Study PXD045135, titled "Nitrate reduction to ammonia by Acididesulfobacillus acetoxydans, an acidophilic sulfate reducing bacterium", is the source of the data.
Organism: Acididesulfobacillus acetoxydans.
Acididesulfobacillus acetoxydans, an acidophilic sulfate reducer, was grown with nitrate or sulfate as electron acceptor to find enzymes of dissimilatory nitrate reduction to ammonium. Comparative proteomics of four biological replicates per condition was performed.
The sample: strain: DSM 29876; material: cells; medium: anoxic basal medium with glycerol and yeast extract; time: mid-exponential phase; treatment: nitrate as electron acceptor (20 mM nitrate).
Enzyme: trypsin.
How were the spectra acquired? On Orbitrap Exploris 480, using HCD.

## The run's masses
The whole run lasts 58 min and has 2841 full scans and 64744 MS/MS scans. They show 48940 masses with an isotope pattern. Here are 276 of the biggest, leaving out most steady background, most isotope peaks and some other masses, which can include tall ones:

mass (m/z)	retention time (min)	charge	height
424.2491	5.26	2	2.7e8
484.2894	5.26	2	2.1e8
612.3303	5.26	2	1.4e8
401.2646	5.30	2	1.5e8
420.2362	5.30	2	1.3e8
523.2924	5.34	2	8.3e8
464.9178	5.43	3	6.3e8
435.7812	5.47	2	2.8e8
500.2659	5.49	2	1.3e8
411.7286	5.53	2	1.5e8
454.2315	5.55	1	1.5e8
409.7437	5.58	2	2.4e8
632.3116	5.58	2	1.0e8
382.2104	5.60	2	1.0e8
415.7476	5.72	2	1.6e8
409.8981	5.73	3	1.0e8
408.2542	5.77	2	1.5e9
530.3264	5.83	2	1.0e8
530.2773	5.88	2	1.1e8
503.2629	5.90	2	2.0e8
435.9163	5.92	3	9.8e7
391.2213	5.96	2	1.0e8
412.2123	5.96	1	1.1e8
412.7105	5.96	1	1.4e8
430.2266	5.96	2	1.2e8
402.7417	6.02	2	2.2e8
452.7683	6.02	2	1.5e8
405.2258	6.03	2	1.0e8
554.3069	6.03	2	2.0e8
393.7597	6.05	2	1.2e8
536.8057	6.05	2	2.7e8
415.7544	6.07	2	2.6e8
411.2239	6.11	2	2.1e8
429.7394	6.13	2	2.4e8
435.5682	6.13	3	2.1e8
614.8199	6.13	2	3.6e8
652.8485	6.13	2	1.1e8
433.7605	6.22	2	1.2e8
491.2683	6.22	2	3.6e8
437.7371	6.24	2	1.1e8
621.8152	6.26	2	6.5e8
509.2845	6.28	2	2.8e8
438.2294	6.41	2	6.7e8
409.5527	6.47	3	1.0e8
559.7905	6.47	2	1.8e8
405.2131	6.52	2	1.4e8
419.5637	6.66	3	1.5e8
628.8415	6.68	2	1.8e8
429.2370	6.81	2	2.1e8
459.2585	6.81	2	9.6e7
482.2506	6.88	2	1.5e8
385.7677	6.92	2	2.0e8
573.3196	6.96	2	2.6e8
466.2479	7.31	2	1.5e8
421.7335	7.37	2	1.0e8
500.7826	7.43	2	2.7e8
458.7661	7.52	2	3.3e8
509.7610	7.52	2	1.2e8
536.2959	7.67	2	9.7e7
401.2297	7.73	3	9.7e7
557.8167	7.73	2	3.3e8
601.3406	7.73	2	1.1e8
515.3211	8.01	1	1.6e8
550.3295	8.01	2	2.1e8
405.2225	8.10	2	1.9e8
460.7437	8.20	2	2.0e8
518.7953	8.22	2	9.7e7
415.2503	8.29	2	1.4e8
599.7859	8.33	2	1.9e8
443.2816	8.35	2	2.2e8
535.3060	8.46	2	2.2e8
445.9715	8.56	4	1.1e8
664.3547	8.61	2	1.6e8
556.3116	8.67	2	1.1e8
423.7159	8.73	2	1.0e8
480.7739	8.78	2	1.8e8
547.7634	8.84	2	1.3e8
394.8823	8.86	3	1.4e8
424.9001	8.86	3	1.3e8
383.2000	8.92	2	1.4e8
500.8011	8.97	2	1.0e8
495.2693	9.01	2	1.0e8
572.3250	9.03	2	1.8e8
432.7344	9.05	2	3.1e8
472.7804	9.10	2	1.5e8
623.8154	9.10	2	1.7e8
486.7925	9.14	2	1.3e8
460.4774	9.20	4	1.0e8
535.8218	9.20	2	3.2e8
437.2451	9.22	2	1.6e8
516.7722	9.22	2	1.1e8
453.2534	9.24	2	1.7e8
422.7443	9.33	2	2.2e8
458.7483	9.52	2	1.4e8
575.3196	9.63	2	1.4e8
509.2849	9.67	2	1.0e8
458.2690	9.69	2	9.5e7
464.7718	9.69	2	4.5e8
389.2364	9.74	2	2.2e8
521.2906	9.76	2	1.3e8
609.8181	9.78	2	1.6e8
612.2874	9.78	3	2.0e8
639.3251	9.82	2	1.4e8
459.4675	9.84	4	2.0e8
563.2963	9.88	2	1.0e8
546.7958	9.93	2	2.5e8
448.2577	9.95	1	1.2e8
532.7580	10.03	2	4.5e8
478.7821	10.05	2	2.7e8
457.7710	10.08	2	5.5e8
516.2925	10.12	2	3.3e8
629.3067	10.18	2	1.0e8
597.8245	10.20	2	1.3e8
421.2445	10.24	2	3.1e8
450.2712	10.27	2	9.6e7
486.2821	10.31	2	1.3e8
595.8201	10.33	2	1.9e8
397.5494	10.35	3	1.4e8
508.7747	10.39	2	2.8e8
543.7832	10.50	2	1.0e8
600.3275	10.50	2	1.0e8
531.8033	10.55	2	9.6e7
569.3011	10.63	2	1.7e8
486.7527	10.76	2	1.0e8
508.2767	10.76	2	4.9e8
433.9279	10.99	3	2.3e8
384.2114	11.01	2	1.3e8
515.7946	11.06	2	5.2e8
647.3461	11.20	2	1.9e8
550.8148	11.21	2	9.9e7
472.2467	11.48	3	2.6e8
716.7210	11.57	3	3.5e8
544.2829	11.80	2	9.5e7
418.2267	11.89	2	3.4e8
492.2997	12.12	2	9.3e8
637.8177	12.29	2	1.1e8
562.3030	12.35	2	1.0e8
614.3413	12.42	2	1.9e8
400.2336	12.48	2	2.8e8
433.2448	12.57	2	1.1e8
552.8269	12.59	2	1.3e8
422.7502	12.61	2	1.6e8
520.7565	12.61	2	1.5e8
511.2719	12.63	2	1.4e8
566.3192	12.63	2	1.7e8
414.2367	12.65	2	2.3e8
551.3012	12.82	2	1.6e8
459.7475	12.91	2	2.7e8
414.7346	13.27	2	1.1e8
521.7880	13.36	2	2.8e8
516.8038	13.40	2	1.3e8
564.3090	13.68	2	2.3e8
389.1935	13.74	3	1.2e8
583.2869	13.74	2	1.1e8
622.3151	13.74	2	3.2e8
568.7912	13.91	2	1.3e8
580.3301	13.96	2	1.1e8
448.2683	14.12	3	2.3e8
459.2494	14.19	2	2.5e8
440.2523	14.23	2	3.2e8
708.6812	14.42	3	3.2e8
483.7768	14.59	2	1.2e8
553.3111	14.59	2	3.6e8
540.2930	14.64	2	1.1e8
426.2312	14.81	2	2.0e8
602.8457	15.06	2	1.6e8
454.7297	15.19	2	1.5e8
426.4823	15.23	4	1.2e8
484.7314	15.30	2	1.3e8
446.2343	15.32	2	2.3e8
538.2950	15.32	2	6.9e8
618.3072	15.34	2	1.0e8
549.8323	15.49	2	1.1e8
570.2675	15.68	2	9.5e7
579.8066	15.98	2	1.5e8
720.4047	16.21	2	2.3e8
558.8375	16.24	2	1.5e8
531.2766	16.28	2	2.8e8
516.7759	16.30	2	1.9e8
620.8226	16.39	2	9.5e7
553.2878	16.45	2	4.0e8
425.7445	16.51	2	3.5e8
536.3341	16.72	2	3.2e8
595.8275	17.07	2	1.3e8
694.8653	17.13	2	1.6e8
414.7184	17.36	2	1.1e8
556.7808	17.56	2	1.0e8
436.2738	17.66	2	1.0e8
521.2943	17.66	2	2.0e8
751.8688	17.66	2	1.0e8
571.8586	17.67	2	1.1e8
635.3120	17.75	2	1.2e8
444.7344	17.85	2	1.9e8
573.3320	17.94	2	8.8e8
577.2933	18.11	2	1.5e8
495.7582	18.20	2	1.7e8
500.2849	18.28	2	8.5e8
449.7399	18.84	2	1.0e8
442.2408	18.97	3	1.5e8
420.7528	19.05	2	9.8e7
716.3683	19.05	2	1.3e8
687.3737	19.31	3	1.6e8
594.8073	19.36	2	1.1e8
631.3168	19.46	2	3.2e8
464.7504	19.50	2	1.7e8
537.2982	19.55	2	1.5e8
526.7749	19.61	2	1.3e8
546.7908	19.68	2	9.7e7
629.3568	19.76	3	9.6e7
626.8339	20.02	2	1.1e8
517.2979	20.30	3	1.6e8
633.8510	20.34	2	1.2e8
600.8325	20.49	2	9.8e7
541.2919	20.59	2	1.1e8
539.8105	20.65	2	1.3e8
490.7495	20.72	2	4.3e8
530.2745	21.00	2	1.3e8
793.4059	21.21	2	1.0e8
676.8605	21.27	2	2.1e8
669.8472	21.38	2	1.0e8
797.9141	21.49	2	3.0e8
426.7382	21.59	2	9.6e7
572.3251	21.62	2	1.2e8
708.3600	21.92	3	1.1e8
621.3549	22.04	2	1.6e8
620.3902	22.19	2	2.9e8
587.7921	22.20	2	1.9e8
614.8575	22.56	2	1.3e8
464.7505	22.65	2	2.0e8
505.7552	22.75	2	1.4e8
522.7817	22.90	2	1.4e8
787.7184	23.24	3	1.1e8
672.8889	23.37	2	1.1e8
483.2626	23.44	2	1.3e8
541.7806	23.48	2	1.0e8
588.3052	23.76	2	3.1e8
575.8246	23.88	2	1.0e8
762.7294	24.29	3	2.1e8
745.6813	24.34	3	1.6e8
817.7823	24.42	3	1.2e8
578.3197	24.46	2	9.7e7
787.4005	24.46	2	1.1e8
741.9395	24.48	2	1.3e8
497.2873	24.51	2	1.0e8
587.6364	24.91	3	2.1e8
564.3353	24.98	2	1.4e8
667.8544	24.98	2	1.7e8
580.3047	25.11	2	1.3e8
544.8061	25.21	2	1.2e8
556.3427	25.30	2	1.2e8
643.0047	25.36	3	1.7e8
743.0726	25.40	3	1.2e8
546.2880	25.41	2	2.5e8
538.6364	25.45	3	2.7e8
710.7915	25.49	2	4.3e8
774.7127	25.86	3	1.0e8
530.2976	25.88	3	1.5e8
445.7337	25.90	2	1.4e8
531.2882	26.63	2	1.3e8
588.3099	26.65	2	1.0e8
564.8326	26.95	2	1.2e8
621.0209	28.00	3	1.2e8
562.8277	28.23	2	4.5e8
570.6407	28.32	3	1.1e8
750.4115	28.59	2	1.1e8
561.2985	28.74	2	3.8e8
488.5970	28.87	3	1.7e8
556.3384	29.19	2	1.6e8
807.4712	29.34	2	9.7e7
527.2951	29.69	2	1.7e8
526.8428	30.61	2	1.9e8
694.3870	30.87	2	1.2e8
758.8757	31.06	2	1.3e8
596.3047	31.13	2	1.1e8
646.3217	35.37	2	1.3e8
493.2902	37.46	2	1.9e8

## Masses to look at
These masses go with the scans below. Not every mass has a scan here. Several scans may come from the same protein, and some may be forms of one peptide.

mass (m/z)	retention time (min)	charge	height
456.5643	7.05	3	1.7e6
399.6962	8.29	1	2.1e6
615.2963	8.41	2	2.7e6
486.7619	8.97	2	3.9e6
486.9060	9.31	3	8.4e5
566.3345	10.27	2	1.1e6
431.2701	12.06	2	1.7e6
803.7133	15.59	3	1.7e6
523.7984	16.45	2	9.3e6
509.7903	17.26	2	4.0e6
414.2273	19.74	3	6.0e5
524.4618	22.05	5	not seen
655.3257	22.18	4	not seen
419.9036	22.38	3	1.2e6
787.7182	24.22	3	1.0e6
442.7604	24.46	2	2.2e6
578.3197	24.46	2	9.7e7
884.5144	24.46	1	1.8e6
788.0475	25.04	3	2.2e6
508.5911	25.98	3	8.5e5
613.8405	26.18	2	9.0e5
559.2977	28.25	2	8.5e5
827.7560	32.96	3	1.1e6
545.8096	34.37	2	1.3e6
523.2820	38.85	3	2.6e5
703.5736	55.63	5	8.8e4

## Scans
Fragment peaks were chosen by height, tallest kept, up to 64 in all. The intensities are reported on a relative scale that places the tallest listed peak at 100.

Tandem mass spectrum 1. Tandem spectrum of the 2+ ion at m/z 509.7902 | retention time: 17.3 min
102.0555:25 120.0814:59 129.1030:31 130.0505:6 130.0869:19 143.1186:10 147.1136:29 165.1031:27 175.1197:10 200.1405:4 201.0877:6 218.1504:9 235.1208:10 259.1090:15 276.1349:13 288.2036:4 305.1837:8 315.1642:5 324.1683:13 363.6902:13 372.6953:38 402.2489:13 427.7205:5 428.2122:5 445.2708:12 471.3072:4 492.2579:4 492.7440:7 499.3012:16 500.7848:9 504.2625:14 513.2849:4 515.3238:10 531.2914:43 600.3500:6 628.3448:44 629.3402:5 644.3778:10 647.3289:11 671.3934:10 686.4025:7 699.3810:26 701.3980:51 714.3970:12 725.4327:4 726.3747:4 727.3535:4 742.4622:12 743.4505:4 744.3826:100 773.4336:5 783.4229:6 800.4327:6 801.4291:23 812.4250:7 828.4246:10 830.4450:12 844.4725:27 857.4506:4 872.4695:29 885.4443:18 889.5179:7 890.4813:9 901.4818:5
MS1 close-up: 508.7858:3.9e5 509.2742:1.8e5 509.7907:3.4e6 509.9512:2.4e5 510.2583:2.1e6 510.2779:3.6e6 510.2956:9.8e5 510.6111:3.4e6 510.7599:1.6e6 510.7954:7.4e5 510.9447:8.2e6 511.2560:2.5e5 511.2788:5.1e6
Assignments:
| m/z | ion |
|---|---|
| 102.0555 | a1 |
| 120.0814 | F immonium |
| 129.1030 | y1-H2O |
| 130.0505 | b1 |
| 130.0869 | y1-NH3 |
| 147.1136 | y1 |
| 200.1405 | y2-H2O |
| 218.1504 | y2 |
| 259.1090 | b2-H2O |
| 305.1837 | y3 |
| 445.2708 | y8++ |
| 500.7848 | precursor-H2O++ |
| 504.2625 | b4 |
| 515.3238 | y5 |
| 686.4025 | a6 |
| 714.3970 | b6 |
| 725.4327 | y7-NH3 |
| 742.4622 | y7 |
| 773.4336 | a7 |
| 783.4229 | b7-H2O |
| 801.4291 | b7 |
| 844.4725 | a8 |
| 872.4695 | b8 |
Candidate peptides:
1. [Acetyl]-SFARPLSAK | confident

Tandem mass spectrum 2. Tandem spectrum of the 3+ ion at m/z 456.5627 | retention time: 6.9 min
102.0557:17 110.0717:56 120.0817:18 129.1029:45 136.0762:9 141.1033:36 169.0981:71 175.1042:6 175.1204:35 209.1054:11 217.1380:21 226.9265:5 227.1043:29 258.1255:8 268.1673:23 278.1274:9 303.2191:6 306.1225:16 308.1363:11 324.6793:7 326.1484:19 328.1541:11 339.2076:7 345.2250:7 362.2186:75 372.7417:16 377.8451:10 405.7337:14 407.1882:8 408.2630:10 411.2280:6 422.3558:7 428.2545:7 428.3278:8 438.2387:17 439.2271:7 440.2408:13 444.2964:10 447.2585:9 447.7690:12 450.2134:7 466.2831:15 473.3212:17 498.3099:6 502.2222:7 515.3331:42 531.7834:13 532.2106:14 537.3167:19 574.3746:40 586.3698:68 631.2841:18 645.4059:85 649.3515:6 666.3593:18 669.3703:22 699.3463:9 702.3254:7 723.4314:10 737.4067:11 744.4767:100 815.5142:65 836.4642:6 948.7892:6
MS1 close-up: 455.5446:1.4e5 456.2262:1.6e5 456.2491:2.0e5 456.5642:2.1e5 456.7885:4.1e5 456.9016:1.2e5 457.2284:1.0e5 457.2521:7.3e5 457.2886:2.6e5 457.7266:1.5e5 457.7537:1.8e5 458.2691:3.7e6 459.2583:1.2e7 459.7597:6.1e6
Assignments:
| m/z | ion |
|---|---|
| 102.0557 | E immonium |
| 110.0717 | H immonium |
| 136.0762 | Y immonium |
| 175.1204 | y1 |
| 278.1274 | a3 |
| 303.2191 | y2 |
| 306.1225 | b3 |
| 324.6793 | y5-H2O++ |
| 407.1882 | b8-H2O++ |
| 466.2831 | y3 |
| 531.7834 | y9++ |
| 532.2106 | b5 |
| 537.3167 | y4 |
| 631.2841 | b6 |
| 666.3593 | y5 |
| 702.3254 | b7 |
| 737.4067 | y6 |
| 836.4642 | y7 |
Candidate peptides:
1. [Glu->pyro-Glu]-EGHPEVAEAYKR | possible

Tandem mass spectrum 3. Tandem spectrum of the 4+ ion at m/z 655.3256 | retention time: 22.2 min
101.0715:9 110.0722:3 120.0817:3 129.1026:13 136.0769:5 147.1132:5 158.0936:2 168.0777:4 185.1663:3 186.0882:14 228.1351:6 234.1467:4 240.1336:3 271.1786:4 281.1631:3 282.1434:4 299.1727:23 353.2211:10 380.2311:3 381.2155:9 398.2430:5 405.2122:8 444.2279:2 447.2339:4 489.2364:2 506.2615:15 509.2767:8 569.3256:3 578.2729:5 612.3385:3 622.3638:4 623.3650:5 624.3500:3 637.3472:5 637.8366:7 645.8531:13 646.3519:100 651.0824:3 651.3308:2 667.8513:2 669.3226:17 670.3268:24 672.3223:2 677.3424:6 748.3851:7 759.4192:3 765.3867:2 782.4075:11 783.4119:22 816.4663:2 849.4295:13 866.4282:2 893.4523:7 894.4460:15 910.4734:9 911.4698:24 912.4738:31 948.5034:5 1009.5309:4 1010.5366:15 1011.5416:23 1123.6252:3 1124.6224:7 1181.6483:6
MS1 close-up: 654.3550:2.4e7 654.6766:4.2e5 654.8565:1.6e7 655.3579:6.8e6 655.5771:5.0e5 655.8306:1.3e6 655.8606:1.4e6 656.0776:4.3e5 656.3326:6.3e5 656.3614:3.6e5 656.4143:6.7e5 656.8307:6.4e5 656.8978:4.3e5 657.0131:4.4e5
Assignments:
| m/z | ion |
|---|---|
| 101.0715 | Q immonium |
| 110.0722 | H immonium |
| 120.0817 | F immonium |
| 129.1026 | y1-H2O |
| 147.1132 | y1 |
| 240.1336 | b2-H2O |
| 405.2122 | b3 |
| 612.3385 | y11++ |
| 667.8513 | y12-NH3++ |
Candidate peptides:
1. EKFSEKNESGMQWADQHVIGVAK | possible
Looks chimeric with: QGLVQLYTGNSK (2+), giving b2 186.0882, y2 234.1467, b3 299.1727, b4 398.2430, y6 669.3226, y7 782.4075, y9 1009.5309

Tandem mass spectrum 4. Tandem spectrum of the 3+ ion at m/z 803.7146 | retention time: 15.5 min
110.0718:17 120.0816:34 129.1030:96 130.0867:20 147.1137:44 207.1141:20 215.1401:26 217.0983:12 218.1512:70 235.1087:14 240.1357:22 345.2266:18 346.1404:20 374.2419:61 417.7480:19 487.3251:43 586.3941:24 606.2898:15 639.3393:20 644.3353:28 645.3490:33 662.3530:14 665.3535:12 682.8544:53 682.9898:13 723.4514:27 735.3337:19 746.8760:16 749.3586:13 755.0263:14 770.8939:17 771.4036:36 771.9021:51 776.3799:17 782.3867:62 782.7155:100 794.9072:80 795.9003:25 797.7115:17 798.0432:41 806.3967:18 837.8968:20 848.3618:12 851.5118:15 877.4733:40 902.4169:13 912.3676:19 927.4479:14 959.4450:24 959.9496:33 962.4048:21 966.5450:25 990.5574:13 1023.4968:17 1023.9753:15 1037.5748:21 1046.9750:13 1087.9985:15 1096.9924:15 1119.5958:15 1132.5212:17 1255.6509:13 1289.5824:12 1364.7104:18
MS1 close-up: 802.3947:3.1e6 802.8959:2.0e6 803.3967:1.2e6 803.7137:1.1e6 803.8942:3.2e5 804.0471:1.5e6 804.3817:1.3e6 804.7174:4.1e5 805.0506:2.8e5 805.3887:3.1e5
Assignments:
| m/z | ion |
|---|---|
| 110.0718 | H immonium |
| 120.0816 | F immonium |
| 129.1030 | y1-H2O |
| 130.0867 | y1-NH3 |
| 147.1137 | y1 |
| 207.1141 | a2 |
| 217.0983 | b2-H2O |
| 218.1512 | y2 |
| 235.1087 | b2 |
| 346.1404 | b3-H2O |
| 374.2419 | y4 |
| 417.7480 | y8-NH3++ |
| 487.3251 | y5 |
| 586.3941 | y6 |
| 606.2898 | b5 |
| 723.4514 | y7 |
| 735.3337 | b6 |
| 797.7115 | precursor-H2O+++ |
| 798.0432 | precursor-NH3+++ |
| 837.8968 | y15++ |
| 851.5118 | y8 |
| 902.4169 | y16++ |
| 912.3676 | b15++ |
| 927.4479 | y17-CH4SO++ |
| 959.4450 | y17++ |
| 959.9496 | y17++ isotope |
| 966.5450 | y9 |
| 1023.4968 | y18++ |
| 1037.5748 | y10 |
| 1046.9750 | b18++ |
| 1087.9985 | y19++ |
| 1255.6509 | y11 |
Candidate peptides:
1. FSEKNESGM[Oxidation]QW[Dioxidation]ADQHVIGVAK | probable

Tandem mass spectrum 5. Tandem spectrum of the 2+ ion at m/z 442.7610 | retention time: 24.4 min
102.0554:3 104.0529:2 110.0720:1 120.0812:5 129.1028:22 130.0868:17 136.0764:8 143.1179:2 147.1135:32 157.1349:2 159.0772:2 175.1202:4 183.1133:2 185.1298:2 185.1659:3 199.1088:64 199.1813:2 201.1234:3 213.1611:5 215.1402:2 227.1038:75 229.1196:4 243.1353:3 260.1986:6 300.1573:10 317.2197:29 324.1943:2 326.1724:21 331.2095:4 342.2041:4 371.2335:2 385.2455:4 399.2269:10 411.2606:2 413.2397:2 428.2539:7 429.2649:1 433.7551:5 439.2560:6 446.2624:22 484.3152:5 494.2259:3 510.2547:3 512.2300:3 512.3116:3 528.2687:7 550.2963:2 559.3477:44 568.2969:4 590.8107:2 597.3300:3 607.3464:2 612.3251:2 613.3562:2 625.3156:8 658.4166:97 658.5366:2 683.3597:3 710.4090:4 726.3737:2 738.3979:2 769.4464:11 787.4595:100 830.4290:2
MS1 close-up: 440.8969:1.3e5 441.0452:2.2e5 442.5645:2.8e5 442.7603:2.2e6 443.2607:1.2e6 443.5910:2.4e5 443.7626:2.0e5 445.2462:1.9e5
Assignments:
| m/z | ion |
|---|---|
| 102.0554 | E immonium |
| 129.1028 | y1-H2O |
| 130.0868 | y1-NH3 |
| 147.1135 | y1 |
| 185.1659 | internal-VI-CO |
| 199.1088 | a2 |
| 201.1234 | internal-EV-CO |
| 213.1611 | internal-VI |
| 215.1402 | internal-IE-CO |
| 227.1038 | b2 |
| 229.1196 | internal-EV |
| 243.1353 | internal-IE |
| 260.1986 | y2 |
| 300.1573 | internal-IEG |
| 317.2197 | y3 |
| 324.1943 | internal-EVI-H2O |
| 326.1724 | b3 |
| 342.2041 | internal-EVI |
| 399.2269 | internal-VIEG |
| 411.2606 | a4 |
| 413.2397 | internal-IEGL |
| 428.2539 | y4-H2O |
| 433.7551 | precursor-H2O++ |
| 439.2560 | b4 |
| 446.2624 | y4 |
| 559.3477 | y5 |
| 568.2969 | b5 |
| 597.3300 | a6 |
| 625.3156 | b6 |
| 658.4166 | y6 |
| 769.4464 | y7-H2O |
| 787.4595 | y7 |
Candidate peptides:
1. PEVIEGLK | confident

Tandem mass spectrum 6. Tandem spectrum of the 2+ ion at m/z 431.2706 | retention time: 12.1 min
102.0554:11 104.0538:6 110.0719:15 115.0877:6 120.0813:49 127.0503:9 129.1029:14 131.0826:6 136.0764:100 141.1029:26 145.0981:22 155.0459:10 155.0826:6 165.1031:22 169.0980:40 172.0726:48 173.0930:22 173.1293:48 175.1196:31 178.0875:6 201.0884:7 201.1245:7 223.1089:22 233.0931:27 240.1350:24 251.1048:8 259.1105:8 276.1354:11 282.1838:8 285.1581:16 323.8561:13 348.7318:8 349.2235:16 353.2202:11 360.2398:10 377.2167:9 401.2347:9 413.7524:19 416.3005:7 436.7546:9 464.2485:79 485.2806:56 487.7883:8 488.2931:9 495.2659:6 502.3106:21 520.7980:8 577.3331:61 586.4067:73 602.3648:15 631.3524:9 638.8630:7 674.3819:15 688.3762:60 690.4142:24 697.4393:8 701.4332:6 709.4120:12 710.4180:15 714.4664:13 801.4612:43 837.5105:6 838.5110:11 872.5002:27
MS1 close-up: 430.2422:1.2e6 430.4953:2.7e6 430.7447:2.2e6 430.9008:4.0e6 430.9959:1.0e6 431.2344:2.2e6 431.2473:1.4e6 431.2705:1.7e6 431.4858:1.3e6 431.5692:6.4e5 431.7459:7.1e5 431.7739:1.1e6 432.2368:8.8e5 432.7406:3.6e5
Assignments:
| m/z | ion |
|---|---|
| 120.0813 | F immonium |
| 175.1196 | y1 |
| 259.1105 | b2-NH3 |
| 276.1354 | b2 |
| 349.2235 | y6-NH3++ |
| 416.3005 | y3 |
| 586.4067 | y5 |
| 697.4393 | y6-NH3 |
| 714.4664 | y6 |
Candidate peptides:
1. FQGLLKR | probable

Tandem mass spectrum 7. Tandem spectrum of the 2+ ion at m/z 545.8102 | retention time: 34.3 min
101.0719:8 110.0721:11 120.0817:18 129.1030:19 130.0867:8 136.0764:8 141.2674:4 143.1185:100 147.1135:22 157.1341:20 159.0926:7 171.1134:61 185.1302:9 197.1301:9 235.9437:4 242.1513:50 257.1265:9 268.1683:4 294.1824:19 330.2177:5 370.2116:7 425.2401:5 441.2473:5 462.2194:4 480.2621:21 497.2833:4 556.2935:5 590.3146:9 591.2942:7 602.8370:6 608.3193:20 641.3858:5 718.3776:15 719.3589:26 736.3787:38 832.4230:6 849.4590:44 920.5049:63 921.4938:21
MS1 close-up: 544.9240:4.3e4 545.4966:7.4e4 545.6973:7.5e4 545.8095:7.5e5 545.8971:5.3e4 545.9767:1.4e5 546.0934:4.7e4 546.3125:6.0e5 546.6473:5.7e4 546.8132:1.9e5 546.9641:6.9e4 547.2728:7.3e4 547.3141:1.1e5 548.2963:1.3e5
Assignments:
| m/z | ion |
|---|---|
| 101.0719 | Q immonium |
| 120.0817 | F immonium |
| 129.1030 | y1-H2O |
| 130.0867 | y1-NH3 |
| 143.1185 | a2 |
| 147.1135 | y1 |
| 157.1341 | internal-LA-CO |
| 159.0926 | W immonium |
| 171.1134 | b2 |
| 185.1302 | internal-LA |
| 242.1513 | b3 |
| 257.1265 | internal-QQ |
| 294.1824 | y2 |
| 370.2116 | internal-LQQ |
| 425.2401 | y6++ |
| 441.2473 | internal-ALQQ |
| 480.2621 | y3 |
| 556.2935 | internal-LQQW |
| 590.3146 | y4-H2O |
| 591.2942 | y4-NH3 |
| 608.3193 | y4 |
| 719.3589 | y5-NH3 |
| 736.3787 | y5 |
| 849.4590 | y6 |
| 920.5049 | y7 |
Candidate peptides:
1. GLALQQWFK | confident

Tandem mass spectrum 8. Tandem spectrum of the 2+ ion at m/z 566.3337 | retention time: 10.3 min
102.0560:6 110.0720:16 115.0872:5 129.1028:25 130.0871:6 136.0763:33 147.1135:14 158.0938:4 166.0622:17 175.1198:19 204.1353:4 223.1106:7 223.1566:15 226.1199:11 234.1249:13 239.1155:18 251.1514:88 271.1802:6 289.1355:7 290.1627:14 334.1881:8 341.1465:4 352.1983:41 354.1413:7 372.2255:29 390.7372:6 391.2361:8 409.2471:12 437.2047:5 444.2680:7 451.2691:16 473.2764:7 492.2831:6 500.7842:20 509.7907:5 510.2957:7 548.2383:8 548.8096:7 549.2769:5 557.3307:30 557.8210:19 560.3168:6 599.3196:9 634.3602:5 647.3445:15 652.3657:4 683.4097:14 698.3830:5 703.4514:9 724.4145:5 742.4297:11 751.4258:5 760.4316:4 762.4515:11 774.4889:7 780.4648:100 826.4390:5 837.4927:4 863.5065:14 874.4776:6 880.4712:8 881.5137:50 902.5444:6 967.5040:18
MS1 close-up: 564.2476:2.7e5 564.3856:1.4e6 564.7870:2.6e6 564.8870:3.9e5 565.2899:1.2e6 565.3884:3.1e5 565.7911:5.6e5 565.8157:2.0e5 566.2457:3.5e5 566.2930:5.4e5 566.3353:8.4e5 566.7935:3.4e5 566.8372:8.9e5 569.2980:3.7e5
Assignments:
| m/z | ion |
|---|---|
| 110.0720 | H immonium |
| 129.1028 | y1-H2O |
| 130.0871 | y1-NH3 |
| 147.1135 | y1 |
| 223.1566 | a2 |
| 226.1199 | internal-PQ |
| 239.1155 | internal-HT |
| 251.1514 | b2 |
| 334.1881 | b3-H2O |
| 352.1983 | b3 |
| 372.2255 | y3 |
| 390.7372 | y7++ |
| 409.2471 | internal-TPPL |
| 473.2764 | y4 |
| 500.7842 | y9-H2O++ |
| 509.7907 | y9++ |
| 557.3307 | precursor-H2O++ |
| 557.8210 | precursor-NH3++ |
| 634.3602 | internal-PPLTPQ |
| 683.4097 | y6 |
| 742.4297 | b7-H2O |
| 760.4316 | b7 |
| 762.4515 | y7-H2O |
| 780.4648 | y7 |
| 863.5065 | y8-H2O |
| 881.5137 | y8 |
Candidate peptides:
1. LHTPPLTPQK | confident

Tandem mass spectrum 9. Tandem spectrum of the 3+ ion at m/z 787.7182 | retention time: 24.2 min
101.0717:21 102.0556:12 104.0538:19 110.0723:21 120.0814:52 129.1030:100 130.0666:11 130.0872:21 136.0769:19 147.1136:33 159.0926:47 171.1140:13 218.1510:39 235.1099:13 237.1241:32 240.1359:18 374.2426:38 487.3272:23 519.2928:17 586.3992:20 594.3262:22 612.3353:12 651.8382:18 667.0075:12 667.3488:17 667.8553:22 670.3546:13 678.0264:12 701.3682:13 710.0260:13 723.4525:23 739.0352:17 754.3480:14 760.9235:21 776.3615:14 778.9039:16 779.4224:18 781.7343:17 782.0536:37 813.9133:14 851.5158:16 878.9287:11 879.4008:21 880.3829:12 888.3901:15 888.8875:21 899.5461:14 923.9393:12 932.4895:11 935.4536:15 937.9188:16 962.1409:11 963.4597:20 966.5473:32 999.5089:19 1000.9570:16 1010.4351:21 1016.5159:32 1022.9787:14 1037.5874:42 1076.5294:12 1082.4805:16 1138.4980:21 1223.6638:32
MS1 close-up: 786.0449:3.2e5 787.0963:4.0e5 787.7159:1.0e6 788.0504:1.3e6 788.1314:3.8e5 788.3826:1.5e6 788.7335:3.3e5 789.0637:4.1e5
Relative to scan 4, the neutral mass is about 47.99 Da lighter. Recurring here: scan 4's y2, y4, y5, y6, y7, y8, y9 and y10. Moved by the same mass, divided by the ion's charge: that scan's b15++ to 888.3901, b18++ to 1022.9787, y15++ to 813.9133, y17++ to 935.4536, y18++ to 999.5089.
Assignments:
| m/z | ion |
|---|---|
| 101.0717 | Q immonium |
| 102.0556 | E immonium |
| 104.0538 | M immonium |
| 110.0723 | H immonium |
| 120.0814 | F immonium |
| 129.1030 | y1-H2O |
| 130.0872 | y1-NH3 |
| 147.1136 | y1 |
| 159.0926 | W immonium |
| 171.1140 | internal-IG |
| 218.1510 | y2 |
| 235.1099 | b2 |
| 374.2426 | y4 |
| 487.3272 | y5 |
| 519.2928 | y10++ |
| 586.3992 | y6 |
| 612.3353 | y11++ |
| 667.3488 | y12-H2O++ |
| 667.8553 | y12-NH3++ |
| 723.4525 | y7 |
| 782.0536 | precursor-NH3+++ |
| 813.9133 | y15++ |
| 851.5158 | y8 |
| 879.4008 | b8 |
| 888.3901 | b15++ |
| 888.8875 | b15++ isotope |
| 935.4536 | y17++ |
| 937.9188 | b16++ |
| 966.5473 | y9 |
| 999.5089 | y18++ |
| 1010.4351 | b9 |
| 1022.9787 | b18++ |
| 1037.5874 | y10 |
| 1138.4980 | b10 |
| 1223.6638 | y11 |
Candidate peptides:
1. FSEKNESGMQWADQHVIGVAK | confident

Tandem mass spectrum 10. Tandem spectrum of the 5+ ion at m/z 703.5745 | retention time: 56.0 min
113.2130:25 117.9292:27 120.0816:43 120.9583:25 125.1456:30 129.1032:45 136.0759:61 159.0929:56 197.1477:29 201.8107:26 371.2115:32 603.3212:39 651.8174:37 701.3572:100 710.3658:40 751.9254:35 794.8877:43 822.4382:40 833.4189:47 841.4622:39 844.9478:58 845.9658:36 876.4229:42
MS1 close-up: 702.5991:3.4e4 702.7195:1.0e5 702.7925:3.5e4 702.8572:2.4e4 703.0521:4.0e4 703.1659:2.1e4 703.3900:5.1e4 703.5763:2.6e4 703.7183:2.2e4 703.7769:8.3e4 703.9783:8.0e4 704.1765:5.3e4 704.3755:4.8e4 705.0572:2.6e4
Assignments:
| m/z | ion |
|---|---|
| 120.0816 | F immonium |
| 159.0929 | W immonium |
| 371.2115 | b3 |
| 603.3212 | y10++ |
| 751.9254 | y13++ |
| 844.9478 | y15++ |
Candidate peptides:
1. IAWEEAEHASKFAELLGEVVVADTKKNLEMR | possible

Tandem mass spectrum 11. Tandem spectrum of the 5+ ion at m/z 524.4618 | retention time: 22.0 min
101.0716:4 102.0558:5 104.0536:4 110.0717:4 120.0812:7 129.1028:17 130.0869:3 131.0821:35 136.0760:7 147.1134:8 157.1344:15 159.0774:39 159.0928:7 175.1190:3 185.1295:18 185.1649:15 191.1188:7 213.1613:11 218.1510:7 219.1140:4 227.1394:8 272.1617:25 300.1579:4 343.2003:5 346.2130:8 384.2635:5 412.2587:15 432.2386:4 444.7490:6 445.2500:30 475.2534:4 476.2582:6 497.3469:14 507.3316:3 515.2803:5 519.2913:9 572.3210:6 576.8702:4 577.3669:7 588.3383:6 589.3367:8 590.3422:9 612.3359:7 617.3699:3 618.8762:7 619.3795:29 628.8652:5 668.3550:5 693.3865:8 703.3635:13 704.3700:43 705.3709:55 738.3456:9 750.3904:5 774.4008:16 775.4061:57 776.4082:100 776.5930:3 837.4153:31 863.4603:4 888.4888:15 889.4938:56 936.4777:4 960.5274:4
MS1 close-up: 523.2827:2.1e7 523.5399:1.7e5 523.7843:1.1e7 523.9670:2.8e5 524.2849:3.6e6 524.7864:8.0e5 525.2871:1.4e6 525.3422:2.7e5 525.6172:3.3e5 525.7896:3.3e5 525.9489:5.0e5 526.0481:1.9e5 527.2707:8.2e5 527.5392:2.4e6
Against scan 9, this peptide measures about 257.14 Da heavier. Recurring here: scan 9's y1, y2, y10++ and y11++.
Assignments:
| m/z | ion |
|---|---|
| 101.0716 | Q immonium |
| 102.0558 | a1 |
| 104.0536 | M immonium |
| 110.0717 | H immonium |
| 120.0812 | F immonium |
| 129.1028 | y1-H2O |
| 130.0869 | y1-NH3 |
| 147.1134 | y1 |
| 159.0928 | W immonium |
| 218.1510 | y2 |
| 475.2534 | y9-NH3++ |
| 519.2913 | y10++ |
| 612.3359 | y11++ |
Candidate peptides:
1. EKFSEKNESGMQWADQHVIGVAK | possible
Looks chimeric with: SALADLEGAAK (2+), giving b2 159.0774, b3 272.1617, b4 343.2003, y6 588.3383, y7 703.3635, y8 774.4008

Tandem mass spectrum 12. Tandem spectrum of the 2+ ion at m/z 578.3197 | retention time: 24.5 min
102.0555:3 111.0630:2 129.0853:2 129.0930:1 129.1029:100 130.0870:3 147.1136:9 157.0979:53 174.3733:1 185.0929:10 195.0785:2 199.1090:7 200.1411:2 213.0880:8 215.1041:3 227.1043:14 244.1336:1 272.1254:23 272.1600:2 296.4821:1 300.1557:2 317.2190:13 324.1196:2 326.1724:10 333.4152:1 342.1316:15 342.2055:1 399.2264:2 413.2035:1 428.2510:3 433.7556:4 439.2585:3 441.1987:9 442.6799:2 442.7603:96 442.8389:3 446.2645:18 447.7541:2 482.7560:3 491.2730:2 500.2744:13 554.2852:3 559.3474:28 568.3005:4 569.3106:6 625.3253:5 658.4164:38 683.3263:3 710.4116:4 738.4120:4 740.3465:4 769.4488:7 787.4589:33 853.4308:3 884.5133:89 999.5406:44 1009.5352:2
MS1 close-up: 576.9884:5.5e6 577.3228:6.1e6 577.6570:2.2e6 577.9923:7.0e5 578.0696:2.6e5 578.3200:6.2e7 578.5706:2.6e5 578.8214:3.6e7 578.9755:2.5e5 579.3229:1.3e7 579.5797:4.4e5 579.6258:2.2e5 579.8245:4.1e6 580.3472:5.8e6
Compared with scan 5, the neutral mass is about 271.12 Da heavier. The two peak together, so the shorter may have broken off the longer in the ion source. The peaks in common include that scan's y1, y3, y4, y5, y6 and y7.
Assignments:
| m/z | ion |
|---|---|
| 102.0555 | E immonium |
| 129.1029 | a2 |
| 130.0870 | y1-NH3 |
| 147.1136 | y1 |
| 157.0979 | b2 |
| 185.0929 | internal-DP-CO |
| 199.1090 | internal-PE-CO |
| 213.0880 | internal-DP |
| 215.1041 | internal-VD |
| 227.1043 | internal-PE |
| 244.1336 | a3 |
| 272.1254 | b3 |
| 300.1557 | internal-IEG |
| 317.2190 | y3 |
| 324.1196 | internal-DPE-H2O |
| 326.1724 | internal-PEV |
| 342.1316 | internal-DPE |
| 342.2055 | internal-EVI |
| 399.2264 | internal-VIEG |
| 428.2510 | y4-H2O |
| 433.7556 | y8-H2O++ |
| 439.2585 | internal-PEVI |
| 441.1987 | internal-VDPE |
| 442.7603 | y8++ |
| 446.2645 | y4 |
| 491.2730 | y9-H2O++ |
| 500.2744 | y9++ |
| 559.3474 | y5 |
| 568.3005 | internal-PEVIE |
| 569.3106 | precursor-H2O++ |
| 625.3253 | internal-PEVIEG |
| 658.4164 | y6 |
| 769.4488 | y7-H2O |
| 787.4589 | y7 |
| 884.5133 | y8 |
| 999.5406 | y9 |
Candidate peptides:
1. GVDPEVIEGLK | confident

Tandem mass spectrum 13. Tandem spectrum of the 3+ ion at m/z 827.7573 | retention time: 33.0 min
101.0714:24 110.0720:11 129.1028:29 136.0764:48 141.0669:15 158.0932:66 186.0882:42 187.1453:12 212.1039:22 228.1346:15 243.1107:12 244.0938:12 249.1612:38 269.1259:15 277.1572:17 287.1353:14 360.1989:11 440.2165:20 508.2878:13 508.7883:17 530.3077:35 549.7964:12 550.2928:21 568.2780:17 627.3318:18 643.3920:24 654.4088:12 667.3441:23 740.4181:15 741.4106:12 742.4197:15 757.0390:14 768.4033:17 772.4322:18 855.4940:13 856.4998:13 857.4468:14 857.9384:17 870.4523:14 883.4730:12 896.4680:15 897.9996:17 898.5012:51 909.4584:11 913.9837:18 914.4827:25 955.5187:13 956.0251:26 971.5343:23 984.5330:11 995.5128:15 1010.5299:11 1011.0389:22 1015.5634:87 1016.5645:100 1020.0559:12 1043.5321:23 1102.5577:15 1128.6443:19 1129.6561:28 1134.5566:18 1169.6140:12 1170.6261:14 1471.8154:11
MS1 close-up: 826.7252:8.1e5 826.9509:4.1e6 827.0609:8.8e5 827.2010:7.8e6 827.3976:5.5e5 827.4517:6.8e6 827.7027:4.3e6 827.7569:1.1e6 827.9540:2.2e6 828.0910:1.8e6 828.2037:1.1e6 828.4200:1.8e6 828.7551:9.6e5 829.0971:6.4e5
Assignments:
| m/z | ion |
|---|---|
| 101.0714 | Q immonium |
| 110.0720 | H immonium |
| 129.1028 | y1-H2O |
| 136.0764 | Y immonium |
| 249.1612 | a2 |
| 277.1572 | b2 |
| 440.2165 | y7-NH3++ |
| 768.4033 | b6 |
| 857.4468 | y14++ |
| 896.4680 | y7 |
| 913.9837 | y15++ |
| 914.4827 | y15++ isotope |
| 995.5128 | y16++ |
| 1043.5321 | y8 |
Candidate peptides:
1. LYNTYLNNTDLIFQHDLQQK | probable

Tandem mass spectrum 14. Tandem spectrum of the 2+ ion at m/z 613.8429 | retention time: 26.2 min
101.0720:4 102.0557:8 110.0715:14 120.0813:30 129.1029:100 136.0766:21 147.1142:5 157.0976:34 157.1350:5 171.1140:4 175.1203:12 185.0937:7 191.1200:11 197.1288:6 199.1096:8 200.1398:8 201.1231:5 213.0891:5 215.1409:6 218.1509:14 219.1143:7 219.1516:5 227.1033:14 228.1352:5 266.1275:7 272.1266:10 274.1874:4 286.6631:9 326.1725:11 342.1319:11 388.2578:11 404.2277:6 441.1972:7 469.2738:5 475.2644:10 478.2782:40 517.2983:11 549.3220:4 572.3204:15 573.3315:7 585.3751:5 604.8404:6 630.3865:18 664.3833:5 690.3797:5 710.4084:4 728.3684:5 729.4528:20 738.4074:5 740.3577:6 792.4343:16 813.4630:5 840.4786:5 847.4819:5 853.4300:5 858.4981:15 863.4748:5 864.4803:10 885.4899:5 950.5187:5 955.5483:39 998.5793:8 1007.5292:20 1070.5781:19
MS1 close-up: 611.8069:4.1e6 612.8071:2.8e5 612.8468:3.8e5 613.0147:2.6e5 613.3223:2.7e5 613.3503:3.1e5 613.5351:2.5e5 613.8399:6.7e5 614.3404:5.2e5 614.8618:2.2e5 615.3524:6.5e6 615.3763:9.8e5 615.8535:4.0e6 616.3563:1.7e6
Relative to scan 12, the neutral mass is about 71.05 Da heavier. Recurring here: scan 12's b2 and b3. Moved by the same mass: that scan's y3 to 388.2578 (y4 here), y4 to 517.2983 (y5 here), y5 to 630.3865 (y6 here), y6 to 729.4528 (y7 here), y7 to 858.4981 (y8 here).
Assignments:
| m/z | ion |
|---|---|
| 102.0557 | E immonium |
| 129.1029 | a2 |
| 157.0976 | b2 |
| 171.1140 | internal-GL |
| 185.0937 | internal-DP-CO |
| 199.1096 | internal-PE-CO |
| 200.1398 | y2-H2O |
| 201.1231 | y2-NH3 |
| 213.0891 | internal-DP |
| 218.1509 | y2 |
| 219.1516 | y2 isotope |
| 227.1033 | internal-PE |
| 272.1266 | b3 |
| 326.1725 | internal-PEV |
| 342.1319 | internal-DPE |
| 388.2578 | y4 |
| 441.1972 | internal-VDPE |
| 469.2738 | y9-H2O++ |
| 478.2782 | y9++ |
| 517.2983 | y5 |
| 630.3865 | y6 |
| 729.4528 | y7 |
| 840.4786 | y8-H2O |
| 858.4981 | y8 |
| 955.5483 | y9 |
| 1070.5781 | y10 |
Candidate peptides:
1. GVDPEVIEGLKA | confident

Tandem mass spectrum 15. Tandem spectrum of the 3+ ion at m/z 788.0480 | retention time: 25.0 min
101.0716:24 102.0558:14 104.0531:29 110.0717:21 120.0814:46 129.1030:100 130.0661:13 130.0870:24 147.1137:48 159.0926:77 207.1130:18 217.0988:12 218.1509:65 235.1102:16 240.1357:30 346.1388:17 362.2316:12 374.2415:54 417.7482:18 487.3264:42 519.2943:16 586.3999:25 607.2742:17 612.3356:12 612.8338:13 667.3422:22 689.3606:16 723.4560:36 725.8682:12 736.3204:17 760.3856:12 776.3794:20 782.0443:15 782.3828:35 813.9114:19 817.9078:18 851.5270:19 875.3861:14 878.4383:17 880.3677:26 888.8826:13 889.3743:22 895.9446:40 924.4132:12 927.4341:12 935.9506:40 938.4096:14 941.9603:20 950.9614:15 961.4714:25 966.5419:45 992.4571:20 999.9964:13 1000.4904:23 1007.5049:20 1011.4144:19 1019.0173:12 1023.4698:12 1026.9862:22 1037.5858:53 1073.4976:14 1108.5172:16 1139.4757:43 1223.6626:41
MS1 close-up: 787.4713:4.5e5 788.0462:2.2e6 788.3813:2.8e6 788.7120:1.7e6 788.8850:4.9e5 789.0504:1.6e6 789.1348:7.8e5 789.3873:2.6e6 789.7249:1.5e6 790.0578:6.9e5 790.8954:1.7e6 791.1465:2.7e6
Relative to scan 9, the neutral mass is about 0.99 Da heavier. Recurring here: scan 9's y7, y8, y9, y10, y10++, y11, y11++ and y15++. Shifted by that mass, divided by the ion's charge: scan 9's b9 to 1011.4144, b10 to 1139.4757, b15++ to 888.8826, b16++ to 938.4096, b18++ to 1023.4698.
Assignments:
| m/z | ion |
|---|---|
| 101.0716 | Q immonium |
| 102.0558 | E immonium |
| 104.0531 | M immonium |
| 110.0717 | H immonium |
| 120.0814 | F immonium |
| 129.1030 | y1-H2O |
| 130.0870 | y1-NH3 |
| 147.1137 | y1 |
| 159.0926 | W immonium |
| 207.1130 | a2 |
| 217.0988 | b2-H2O |
| 218.1509 | y2 |
| 235.1102 | b2 |
| 346.1388 | b3-H2O |
| 362.2316 | y7++ |
| 374.2415 | y4 |
| 417.7482 | y8-NH3++ |
| 487.3264 | y5 |
| 519.2943 | y10++ |
| 586.3999 | y6 |
| 607.2742 | b5 |
| 612.3356 | y11++ |
| 612.8338 | y11++ isotope |
| 723.4560 | y7 |
| 736.3204 | b6 |
| 782.0443 | precursor-H2O+++ |
| 782.3828 | precursor-NH3+++ |
| 813.9114 | y15++ |
| 851.5270 | y8 |
| 878.4383 | y16++ |
| 880.3677 | b8 |
| 888.8826 | b15++ |
| 927.4341 | y17-NH3++ |
| 935.9506 | y17++ |
| 938.4096 | b16++ |
| 966.5419 | y9 |
| 999.9964 | y18++ |
| 1000.4904 | y18++ isotope |
| 1011.4144 | b9 |
| 1023.4698 | b18++ |
| 1037.5858 | y10 |
| 1108.5172 | b20++ |
| 1139.4757 | b10 |
| 1223.6626 | y11 |
Candidate peptides:
1. FSEKN[Deamidated]ESGMQWADQHVIGVAK | confident

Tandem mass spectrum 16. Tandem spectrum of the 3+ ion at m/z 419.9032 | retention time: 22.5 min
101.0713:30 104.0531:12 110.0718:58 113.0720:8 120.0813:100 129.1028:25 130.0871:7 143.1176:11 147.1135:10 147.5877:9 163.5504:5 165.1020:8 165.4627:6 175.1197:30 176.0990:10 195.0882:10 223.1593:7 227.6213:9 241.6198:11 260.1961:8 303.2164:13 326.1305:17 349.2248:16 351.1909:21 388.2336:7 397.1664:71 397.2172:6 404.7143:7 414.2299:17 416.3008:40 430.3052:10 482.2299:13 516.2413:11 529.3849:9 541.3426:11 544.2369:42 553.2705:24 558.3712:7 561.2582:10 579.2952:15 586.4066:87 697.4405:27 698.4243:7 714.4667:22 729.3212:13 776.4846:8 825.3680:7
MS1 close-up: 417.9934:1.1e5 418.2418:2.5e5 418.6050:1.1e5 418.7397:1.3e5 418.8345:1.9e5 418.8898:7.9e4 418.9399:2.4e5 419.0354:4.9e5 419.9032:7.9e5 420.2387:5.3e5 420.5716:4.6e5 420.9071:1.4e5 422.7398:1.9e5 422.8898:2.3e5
Against scan 6, the neutral mass is about 396.16 Da heavier. Shared peaks include that scan's y1, y3, y5 and y6.
Assignments:
| m/z | ion |
|---|---|
| 101.0713 | Q immonium |
| 104.0531 | M immonium |
| 110.0718 | H immonium |
| 120.0813 | F immonium |
| 175.1197 | y1 |
| 195.0882 | b2 |
| 303.2164 | y2 |
| 326.1305 | b3 |
| 349.2248 | y6-NH3++ |
| 397.1664 | b4 |
| 414.2299 | precursor-NH3+++ |
| 416.3008 | y3 |
| 516.2413 | a5 |
| 529.3849 | y4 |
| 544.2369 | b5 |
| 586.4066 | y5 |
| 697.4405 | y6-NH3 |
| 714.4667 | y6 |
| 729.3212 | b7 |
| 825.3680 | b8-NH3 |
Candidate peptides:
1. HGMAFQGLLKR | confident

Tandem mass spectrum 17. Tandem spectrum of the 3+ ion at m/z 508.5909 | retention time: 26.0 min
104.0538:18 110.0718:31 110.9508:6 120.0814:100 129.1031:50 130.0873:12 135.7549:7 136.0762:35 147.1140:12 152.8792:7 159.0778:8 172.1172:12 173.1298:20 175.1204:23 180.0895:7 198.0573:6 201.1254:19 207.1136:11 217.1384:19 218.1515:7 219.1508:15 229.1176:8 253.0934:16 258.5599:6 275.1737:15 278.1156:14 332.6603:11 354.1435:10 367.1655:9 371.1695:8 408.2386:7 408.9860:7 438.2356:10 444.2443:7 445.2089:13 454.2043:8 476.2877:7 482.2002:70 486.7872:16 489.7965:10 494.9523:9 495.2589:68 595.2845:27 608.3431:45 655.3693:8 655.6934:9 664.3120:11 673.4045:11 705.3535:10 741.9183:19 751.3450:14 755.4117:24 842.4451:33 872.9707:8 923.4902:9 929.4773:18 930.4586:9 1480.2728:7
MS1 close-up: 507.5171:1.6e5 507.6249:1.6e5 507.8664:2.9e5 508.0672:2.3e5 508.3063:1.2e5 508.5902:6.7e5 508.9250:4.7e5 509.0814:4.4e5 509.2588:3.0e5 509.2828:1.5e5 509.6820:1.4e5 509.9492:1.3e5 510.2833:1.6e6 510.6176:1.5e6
Assignments:
| m/z | ion |
|---|---|
| 110.0718 | H immonium |
| 120.0814 | F immonium |
| 129.1031 | y1-H2O |
| 130.0873 | y1-NH3 |
| 136.0762 | Y immonium |
| 147.1140 | y1 |
| 201.1254 | y2-NH3 |
| 218.1515 | y2 |
| 253.0934 | b2 |
| 275.1737 | y3 |
| 278.1156 | internal-GYG |
| 332.6603 | b6-H2O++ |
| 354.1435 | b3 |
| 438.2356 | y4 |
| 454.2043 | a4 |
| 482.2002 | b4 |
| 495.2589 | y5 |
| 595.2845 | b5 |
| 608.3431 | y6 |
| 664.3120 | b6-H2O |
| 751.3450 | b7-H2O |
| 755.4117 | y7 |
| 842.4451 | y8 |
| 929.4773 | y9 |
Candidate peptides:
1. HDTQLSSFLGYGAK | confident

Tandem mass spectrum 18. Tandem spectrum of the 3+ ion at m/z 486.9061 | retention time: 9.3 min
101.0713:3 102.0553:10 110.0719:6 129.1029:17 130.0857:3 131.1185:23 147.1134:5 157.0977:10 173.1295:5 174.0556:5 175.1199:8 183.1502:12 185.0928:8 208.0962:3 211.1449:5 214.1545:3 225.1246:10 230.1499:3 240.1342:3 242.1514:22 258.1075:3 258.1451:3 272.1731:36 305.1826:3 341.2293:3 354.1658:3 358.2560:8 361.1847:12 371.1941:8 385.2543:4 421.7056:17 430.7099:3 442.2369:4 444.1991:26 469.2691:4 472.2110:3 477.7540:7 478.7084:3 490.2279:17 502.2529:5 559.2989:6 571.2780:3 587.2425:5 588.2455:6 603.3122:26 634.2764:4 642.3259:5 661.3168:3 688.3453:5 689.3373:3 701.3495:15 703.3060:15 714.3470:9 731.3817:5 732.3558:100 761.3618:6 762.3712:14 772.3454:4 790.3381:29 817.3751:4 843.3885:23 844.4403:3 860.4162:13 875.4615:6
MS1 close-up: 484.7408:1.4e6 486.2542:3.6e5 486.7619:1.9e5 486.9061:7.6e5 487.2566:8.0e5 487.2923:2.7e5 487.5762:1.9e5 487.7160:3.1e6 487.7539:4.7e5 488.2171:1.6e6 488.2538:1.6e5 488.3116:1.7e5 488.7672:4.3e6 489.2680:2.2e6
Assignments:
| m/z | ion |
|---|---|
| 102.0553 | E immonium |
| 110.0719 | H immonium |
| 129.1029 | y1-H2O |
| 130.0857 | y1-NH3 |
| 147.1134 | y1 |
| 305.1826 | y3 |
| 341.2293 | b3 |
| 442.2369 | y4 |
| 559.2989 | b4 |
| 571.2780 | y5 |
| 642.3259 | y6 |
| 688.3453 | b5 |
| 817.3751 | b6 |
Candidate peptides:
1. RIAW[Dioxidation]EEAEHASK | possible

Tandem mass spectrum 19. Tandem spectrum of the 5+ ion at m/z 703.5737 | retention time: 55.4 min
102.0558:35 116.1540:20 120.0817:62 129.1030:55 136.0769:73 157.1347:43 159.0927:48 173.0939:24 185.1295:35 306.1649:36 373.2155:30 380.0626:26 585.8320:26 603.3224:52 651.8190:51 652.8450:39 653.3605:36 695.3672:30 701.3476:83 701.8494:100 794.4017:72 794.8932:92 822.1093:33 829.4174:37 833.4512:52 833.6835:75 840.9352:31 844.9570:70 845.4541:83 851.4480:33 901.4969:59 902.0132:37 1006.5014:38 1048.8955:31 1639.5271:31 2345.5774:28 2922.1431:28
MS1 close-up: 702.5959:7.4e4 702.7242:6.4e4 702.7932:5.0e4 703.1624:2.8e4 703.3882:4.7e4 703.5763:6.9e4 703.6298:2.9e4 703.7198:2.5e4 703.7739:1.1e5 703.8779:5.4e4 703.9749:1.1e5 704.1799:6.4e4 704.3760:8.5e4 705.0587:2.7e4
Assignments:
| m/z | ion |
|---|---|
| 102.0558 | E immonium |
| 120.0817 | F immonium |
| 157.1347 | a2 |
| 159.0927 | W immonium |
| 185.1295 | b2 |
| 306.1649 | y2 |
| 603.3224 | y10++ |
| 652.8450 | y11++ |
| 844.9570 | y15++ |
| 845.4541 | y15++ isotope |
| 901.4969 | y16++ |
| 1006.5014 | b18++ |
Candidate peptides:
1. IAWEEAEHASKFAELLGEVVVADTKKNLEMR | possible

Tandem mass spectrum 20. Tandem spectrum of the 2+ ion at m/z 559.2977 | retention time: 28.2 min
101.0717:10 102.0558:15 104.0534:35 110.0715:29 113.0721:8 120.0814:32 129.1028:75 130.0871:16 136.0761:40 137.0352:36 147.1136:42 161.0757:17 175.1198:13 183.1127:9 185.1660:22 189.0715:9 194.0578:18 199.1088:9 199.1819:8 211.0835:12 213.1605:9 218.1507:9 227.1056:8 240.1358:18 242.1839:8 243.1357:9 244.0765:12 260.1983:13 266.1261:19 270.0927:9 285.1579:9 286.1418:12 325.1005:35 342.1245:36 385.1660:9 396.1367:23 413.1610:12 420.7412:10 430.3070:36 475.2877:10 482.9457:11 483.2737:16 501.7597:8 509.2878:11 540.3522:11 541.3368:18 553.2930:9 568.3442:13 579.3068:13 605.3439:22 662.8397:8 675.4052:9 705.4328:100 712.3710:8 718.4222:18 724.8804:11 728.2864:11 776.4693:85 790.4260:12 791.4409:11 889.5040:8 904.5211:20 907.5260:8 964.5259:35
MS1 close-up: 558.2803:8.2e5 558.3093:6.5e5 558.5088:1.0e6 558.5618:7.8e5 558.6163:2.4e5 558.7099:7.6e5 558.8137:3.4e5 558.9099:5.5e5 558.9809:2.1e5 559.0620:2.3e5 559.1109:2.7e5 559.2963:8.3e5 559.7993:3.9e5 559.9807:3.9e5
Assignments:
| m/z | ion |
|---|---|
| 101.0717 | Q immonium |
| 104.0534 | M immonium |
| 110.0715 | H immonium |
| 120.0814 | F immonium |
| 129.1028 | y1-H2O |
| 130.0871 | y1-NH3 |
| 147.1136 | y1 |
| 161.0757 | internal-GM-CO |
| 189.0715 | internal-GM |
| 211.0835 | b2 |
| 260.1983 | y2 |
| 342.1245 | b3 |
| 385.1660 | a4 |
| 413.1610 | b4 |
| 430.3070 | y4 |
| 541.3368 | y5-NH3 |
| 705.4328 | y6 |
| 728.2864 | b7-NH3 |
| 776.4693 | y7 |
| 964.5259 | y9 |
Candidate peptides:
1. H[Oxidation]GMAFQGLLK | probable
2. HGM[Oxidation]AFQGLLK | unlikely
Localization is not certain.

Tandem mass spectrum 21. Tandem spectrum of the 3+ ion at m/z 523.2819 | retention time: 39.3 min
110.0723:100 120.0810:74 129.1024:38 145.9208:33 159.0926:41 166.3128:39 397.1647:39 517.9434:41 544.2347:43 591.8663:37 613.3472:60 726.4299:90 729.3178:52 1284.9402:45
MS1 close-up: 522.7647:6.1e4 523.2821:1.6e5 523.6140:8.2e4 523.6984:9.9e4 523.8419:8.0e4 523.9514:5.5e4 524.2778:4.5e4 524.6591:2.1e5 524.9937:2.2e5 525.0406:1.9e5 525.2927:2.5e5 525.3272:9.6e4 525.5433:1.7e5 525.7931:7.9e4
Compared with scan 16, this peptide measures about 310.14 Da heavier. Shared peaks include scan 16's b4, b5 and b7. Shifted by that mass: that scan's y2 to 613.3472 (y4 here), y3 to 726.4299 (y5 here).
Assignments:
| m/z | ion |
|---|---|
| 110.0723 | H immonium |
| 120.0810 | F immonium |
| 397.1647 | b4 |
| 544.2347 | b5 |
| 613.3472 | y4 |
| 726.4299 | y5 |
| 729.3178 | b7 |
Candidate peptides:
1. HGMAFQGLLKRYF | probable

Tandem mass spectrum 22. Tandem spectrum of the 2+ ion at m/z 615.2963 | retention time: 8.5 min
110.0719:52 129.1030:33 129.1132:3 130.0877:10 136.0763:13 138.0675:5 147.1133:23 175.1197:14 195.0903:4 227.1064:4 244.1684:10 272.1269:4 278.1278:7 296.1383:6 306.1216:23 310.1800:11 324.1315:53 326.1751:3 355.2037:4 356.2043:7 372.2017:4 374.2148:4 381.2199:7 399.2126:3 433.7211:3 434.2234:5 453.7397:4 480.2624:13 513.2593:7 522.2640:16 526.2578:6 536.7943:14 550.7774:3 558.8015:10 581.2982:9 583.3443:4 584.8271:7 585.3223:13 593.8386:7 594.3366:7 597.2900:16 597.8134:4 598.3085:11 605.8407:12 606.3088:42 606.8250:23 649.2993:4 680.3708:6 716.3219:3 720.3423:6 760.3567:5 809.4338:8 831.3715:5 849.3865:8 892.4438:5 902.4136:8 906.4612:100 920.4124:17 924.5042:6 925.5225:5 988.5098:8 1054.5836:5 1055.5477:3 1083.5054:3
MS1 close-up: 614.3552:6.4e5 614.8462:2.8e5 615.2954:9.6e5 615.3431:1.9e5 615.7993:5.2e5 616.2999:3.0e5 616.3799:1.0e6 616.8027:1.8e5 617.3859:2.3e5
Assignments:
| m/z | ion |
|---|---|
| 110.0719 | H immonium |
| 129.1030 | y1-H2O |
| 130.0877 | y1-NH3 |
| 136.0763 | Y immonium |
| 147.1133 | y1 |
| 195.0903 | internal-GH |
| 227.1064 | internal-PE |
| 272.1269 | internal-AEA |
| 296.1383 | a3 |
| 306.1216 | b3-H2O |
| 310.1800 | y2 |
| 324.1315 | b3 |
| 326.1751 | internal-PEV |
| 381.2199 | y3 |
| 453.7397 | y8++ |
| 513.2593 | y9-H2O++ |
| 522.2640 | y9++ |
| 526.2578 | internal-PEVAE |
| 550.7774 | y10++ |
| 581.2982 | y5 |
| 597.2900 | internal-PEVAEA |
| 649.2993 | b6 |
| 680.3708 | y6 |
| 720.3423 | b7 |
| 831.3715 | b8-H2O |
| 849.3865 | b8 |
| 902.4136 | b9-H2O |
| 906.4612 | y8 |
| 920.4124 | b9 |
| 1083.5054 | y10-NH3 |
Candidate peptides:
1. EGHPEVAEAYK | confident

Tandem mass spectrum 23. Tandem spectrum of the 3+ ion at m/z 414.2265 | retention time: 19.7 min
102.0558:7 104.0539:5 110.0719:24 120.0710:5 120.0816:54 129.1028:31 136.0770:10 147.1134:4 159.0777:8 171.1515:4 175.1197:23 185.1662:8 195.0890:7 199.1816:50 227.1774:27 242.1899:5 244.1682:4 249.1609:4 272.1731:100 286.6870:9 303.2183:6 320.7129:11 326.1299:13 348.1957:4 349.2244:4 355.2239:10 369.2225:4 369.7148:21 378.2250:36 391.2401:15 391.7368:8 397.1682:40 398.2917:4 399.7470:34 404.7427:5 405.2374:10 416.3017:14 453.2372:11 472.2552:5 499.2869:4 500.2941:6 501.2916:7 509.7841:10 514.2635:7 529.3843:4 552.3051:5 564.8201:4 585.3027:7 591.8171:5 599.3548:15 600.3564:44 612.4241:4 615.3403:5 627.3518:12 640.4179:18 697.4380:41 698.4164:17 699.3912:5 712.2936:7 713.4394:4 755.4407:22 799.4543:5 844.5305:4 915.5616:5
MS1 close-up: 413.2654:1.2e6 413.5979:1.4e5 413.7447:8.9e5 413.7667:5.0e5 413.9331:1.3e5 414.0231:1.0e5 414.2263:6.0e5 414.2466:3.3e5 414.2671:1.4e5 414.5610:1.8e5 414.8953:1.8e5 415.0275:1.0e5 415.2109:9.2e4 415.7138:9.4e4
Compared with scan 16, the neutral mass is about 17.03 Da lighter. The peaks in common include that scan's b2, b3, b4, y1, y2, y3 and y4. Shifted by that mass: that scan's b7 to 712.2936, y6 to 697.4380.
Assignments:
| m/z | ion |
|---|---|
| 104.0539 | M immonium |
| 110.0719 | H immonium |
| 120.0816 | F immonium |
| 175.1197 | y1 |
| 195.0890 | b2 |
| 303.2183 | y2 |
| 326.1299 | b3 |
| 349.2244 | y6++ |
| 397.1682 | b4 |
| 398.2917 | y3-H2O |
| 416.3017 | y3 |
| 529.3843 | y4 |
| 552.3051 | y10++ |
| 697.4380 | y6 |
| 712.2936 | b7 |
Candidate peptides:
1. HGMAFQ[Ammonia-loss]GLLKR | likely
2. HGMAFGQ[Ammonia-loss]LLKR | unlikely
These differ by one swap of neighbours.

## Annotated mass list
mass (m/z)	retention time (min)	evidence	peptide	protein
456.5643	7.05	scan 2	[Glu->pyro-Glu]-EGHPEVAEAYKR (uncertain)	Ferritin- like diiron domain protein (A0A8S0WDX7), if the peptide is right
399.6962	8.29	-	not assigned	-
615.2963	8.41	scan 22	EGHPEVAEAYK	Ferritin- like diiron domain protein (A0A8S0WDX7)
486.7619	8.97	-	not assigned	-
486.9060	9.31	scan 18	RIAW[Dioxidation]EEAEHASK (only a guess)	Ferritin- like diiron domain protein (A0A8S0WDX7), if the peptide is right
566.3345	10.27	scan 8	LHTPPLTPQK	Lipoteichoic acid synthase-like (A0A8S0XAS1)
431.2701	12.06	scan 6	FQGLLKR	Ferritin- like diiron domain protein (A0A8S0WDX7)
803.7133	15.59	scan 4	FSEKNESGM[Oxidation]QW[Dioxidation]ADQHVIGVAK	Ferritin- like diiron domain protein (A0A8S0WDX7)
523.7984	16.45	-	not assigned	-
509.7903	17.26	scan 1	[Acetyl]-SFARPLSAK	Lipoteichoic acid synthase-like (A0A8S0XAS1)
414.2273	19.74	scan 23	HGMAFQ[Ammonia-loss]GLLKR (uncertain)	Ferritin- like diiron domain protein (A0A8S0WDX7), if the peptide is right
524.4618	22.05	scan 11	EKFSEKNESGMQWADQHVIGVAK (uncertain)	Ferritin- like diiron domain protein (A0A8S0WDX7), if the peptide is right
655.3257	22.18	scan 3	EKFSEKNESGMQWADQHVIGVAK (uncertain)	Ferritin- like diiron domain protein (A0A8S0WDX7), if the peptide is right
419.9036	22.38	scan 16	HGMAFQGLLKR	Ferritin- like diiron domain protein (A0A8S0WDX7)
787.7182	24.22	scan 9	FSEKNESGMQWADQHVIGVAK	Ferritin- like diiron domain protein (A0A8S0WDX7)
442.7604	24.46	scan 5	PEVIEGLK	Ferritin- like diiron domain protein (A0A8S0WDX7)
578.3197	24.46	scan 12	GVDPEVIEGLK	Ferritin- like diiron domain protein (A0A8S0WDX7)
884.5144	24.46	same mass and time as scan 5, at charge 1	PEVIEGLK	Ferritin- like diiron domain protein (A0A8S0WDX7)
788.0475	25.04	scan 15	FSEKN[Deamidated]ESGMQWADQHVIGVAK	Ferritin- like diiron domain protein (A0A8S0WDX7)
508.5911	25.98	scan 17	HDTQLSSFLGYGAK	Lipoteichoic acid synthase-like (A0A8S0XAS1)
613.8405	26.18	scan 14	GVDPEVIEGLKA	Ferritin- like diiron domain protein (A0A8S0WDX7)
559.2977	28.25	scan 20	H[Oxidation]GMAFQGLLK (site uncertain)	Ferritin- like diiron domain protein (A0A8S0WDX7)
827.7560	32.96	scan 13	LYNTYLNNTDLIFQHDLQQK	Lipoteichoic acid synthase-like (A0A8S0XAS1)
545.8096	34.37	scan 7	GLALQQWFK	Lipoteichoic acid synthase-like (A0A8S0XAS1)
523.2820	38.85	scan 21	HGMAFQGLLKRYF	Ferritin- like diiron domain protein (A0A8S0WDX7)
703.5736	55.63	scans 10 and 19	IAWEEAEHASKFAELLGEVVVADTKKNLEMR (uncertain)	Ferritin- like diiron domain protein (A0A8S0WDX7), if the peptide is right

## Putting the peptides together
- Scans 1, 7, 8, 13 and 17: 5 peptides of Lipoteichoic acid synthase-like (DEACI_0518, A0A8S0XAS1). These scans cover residues 2-10, 230-248, 499-512 and 621-640 of its 645 residues.
- Scans 4, 5, 6, 9, 12, 14, 15, 16, 20, 21 and 22: 9 peptides of Ferritin- like diiron domain protein (DEACI_0288, A0A8S0WDX7). These scans cover residues 32-64, 86-96 and 168-180 of its 180 residues. Scans 2, 3, 10, 11, 18, 19 and 23 may belong here too.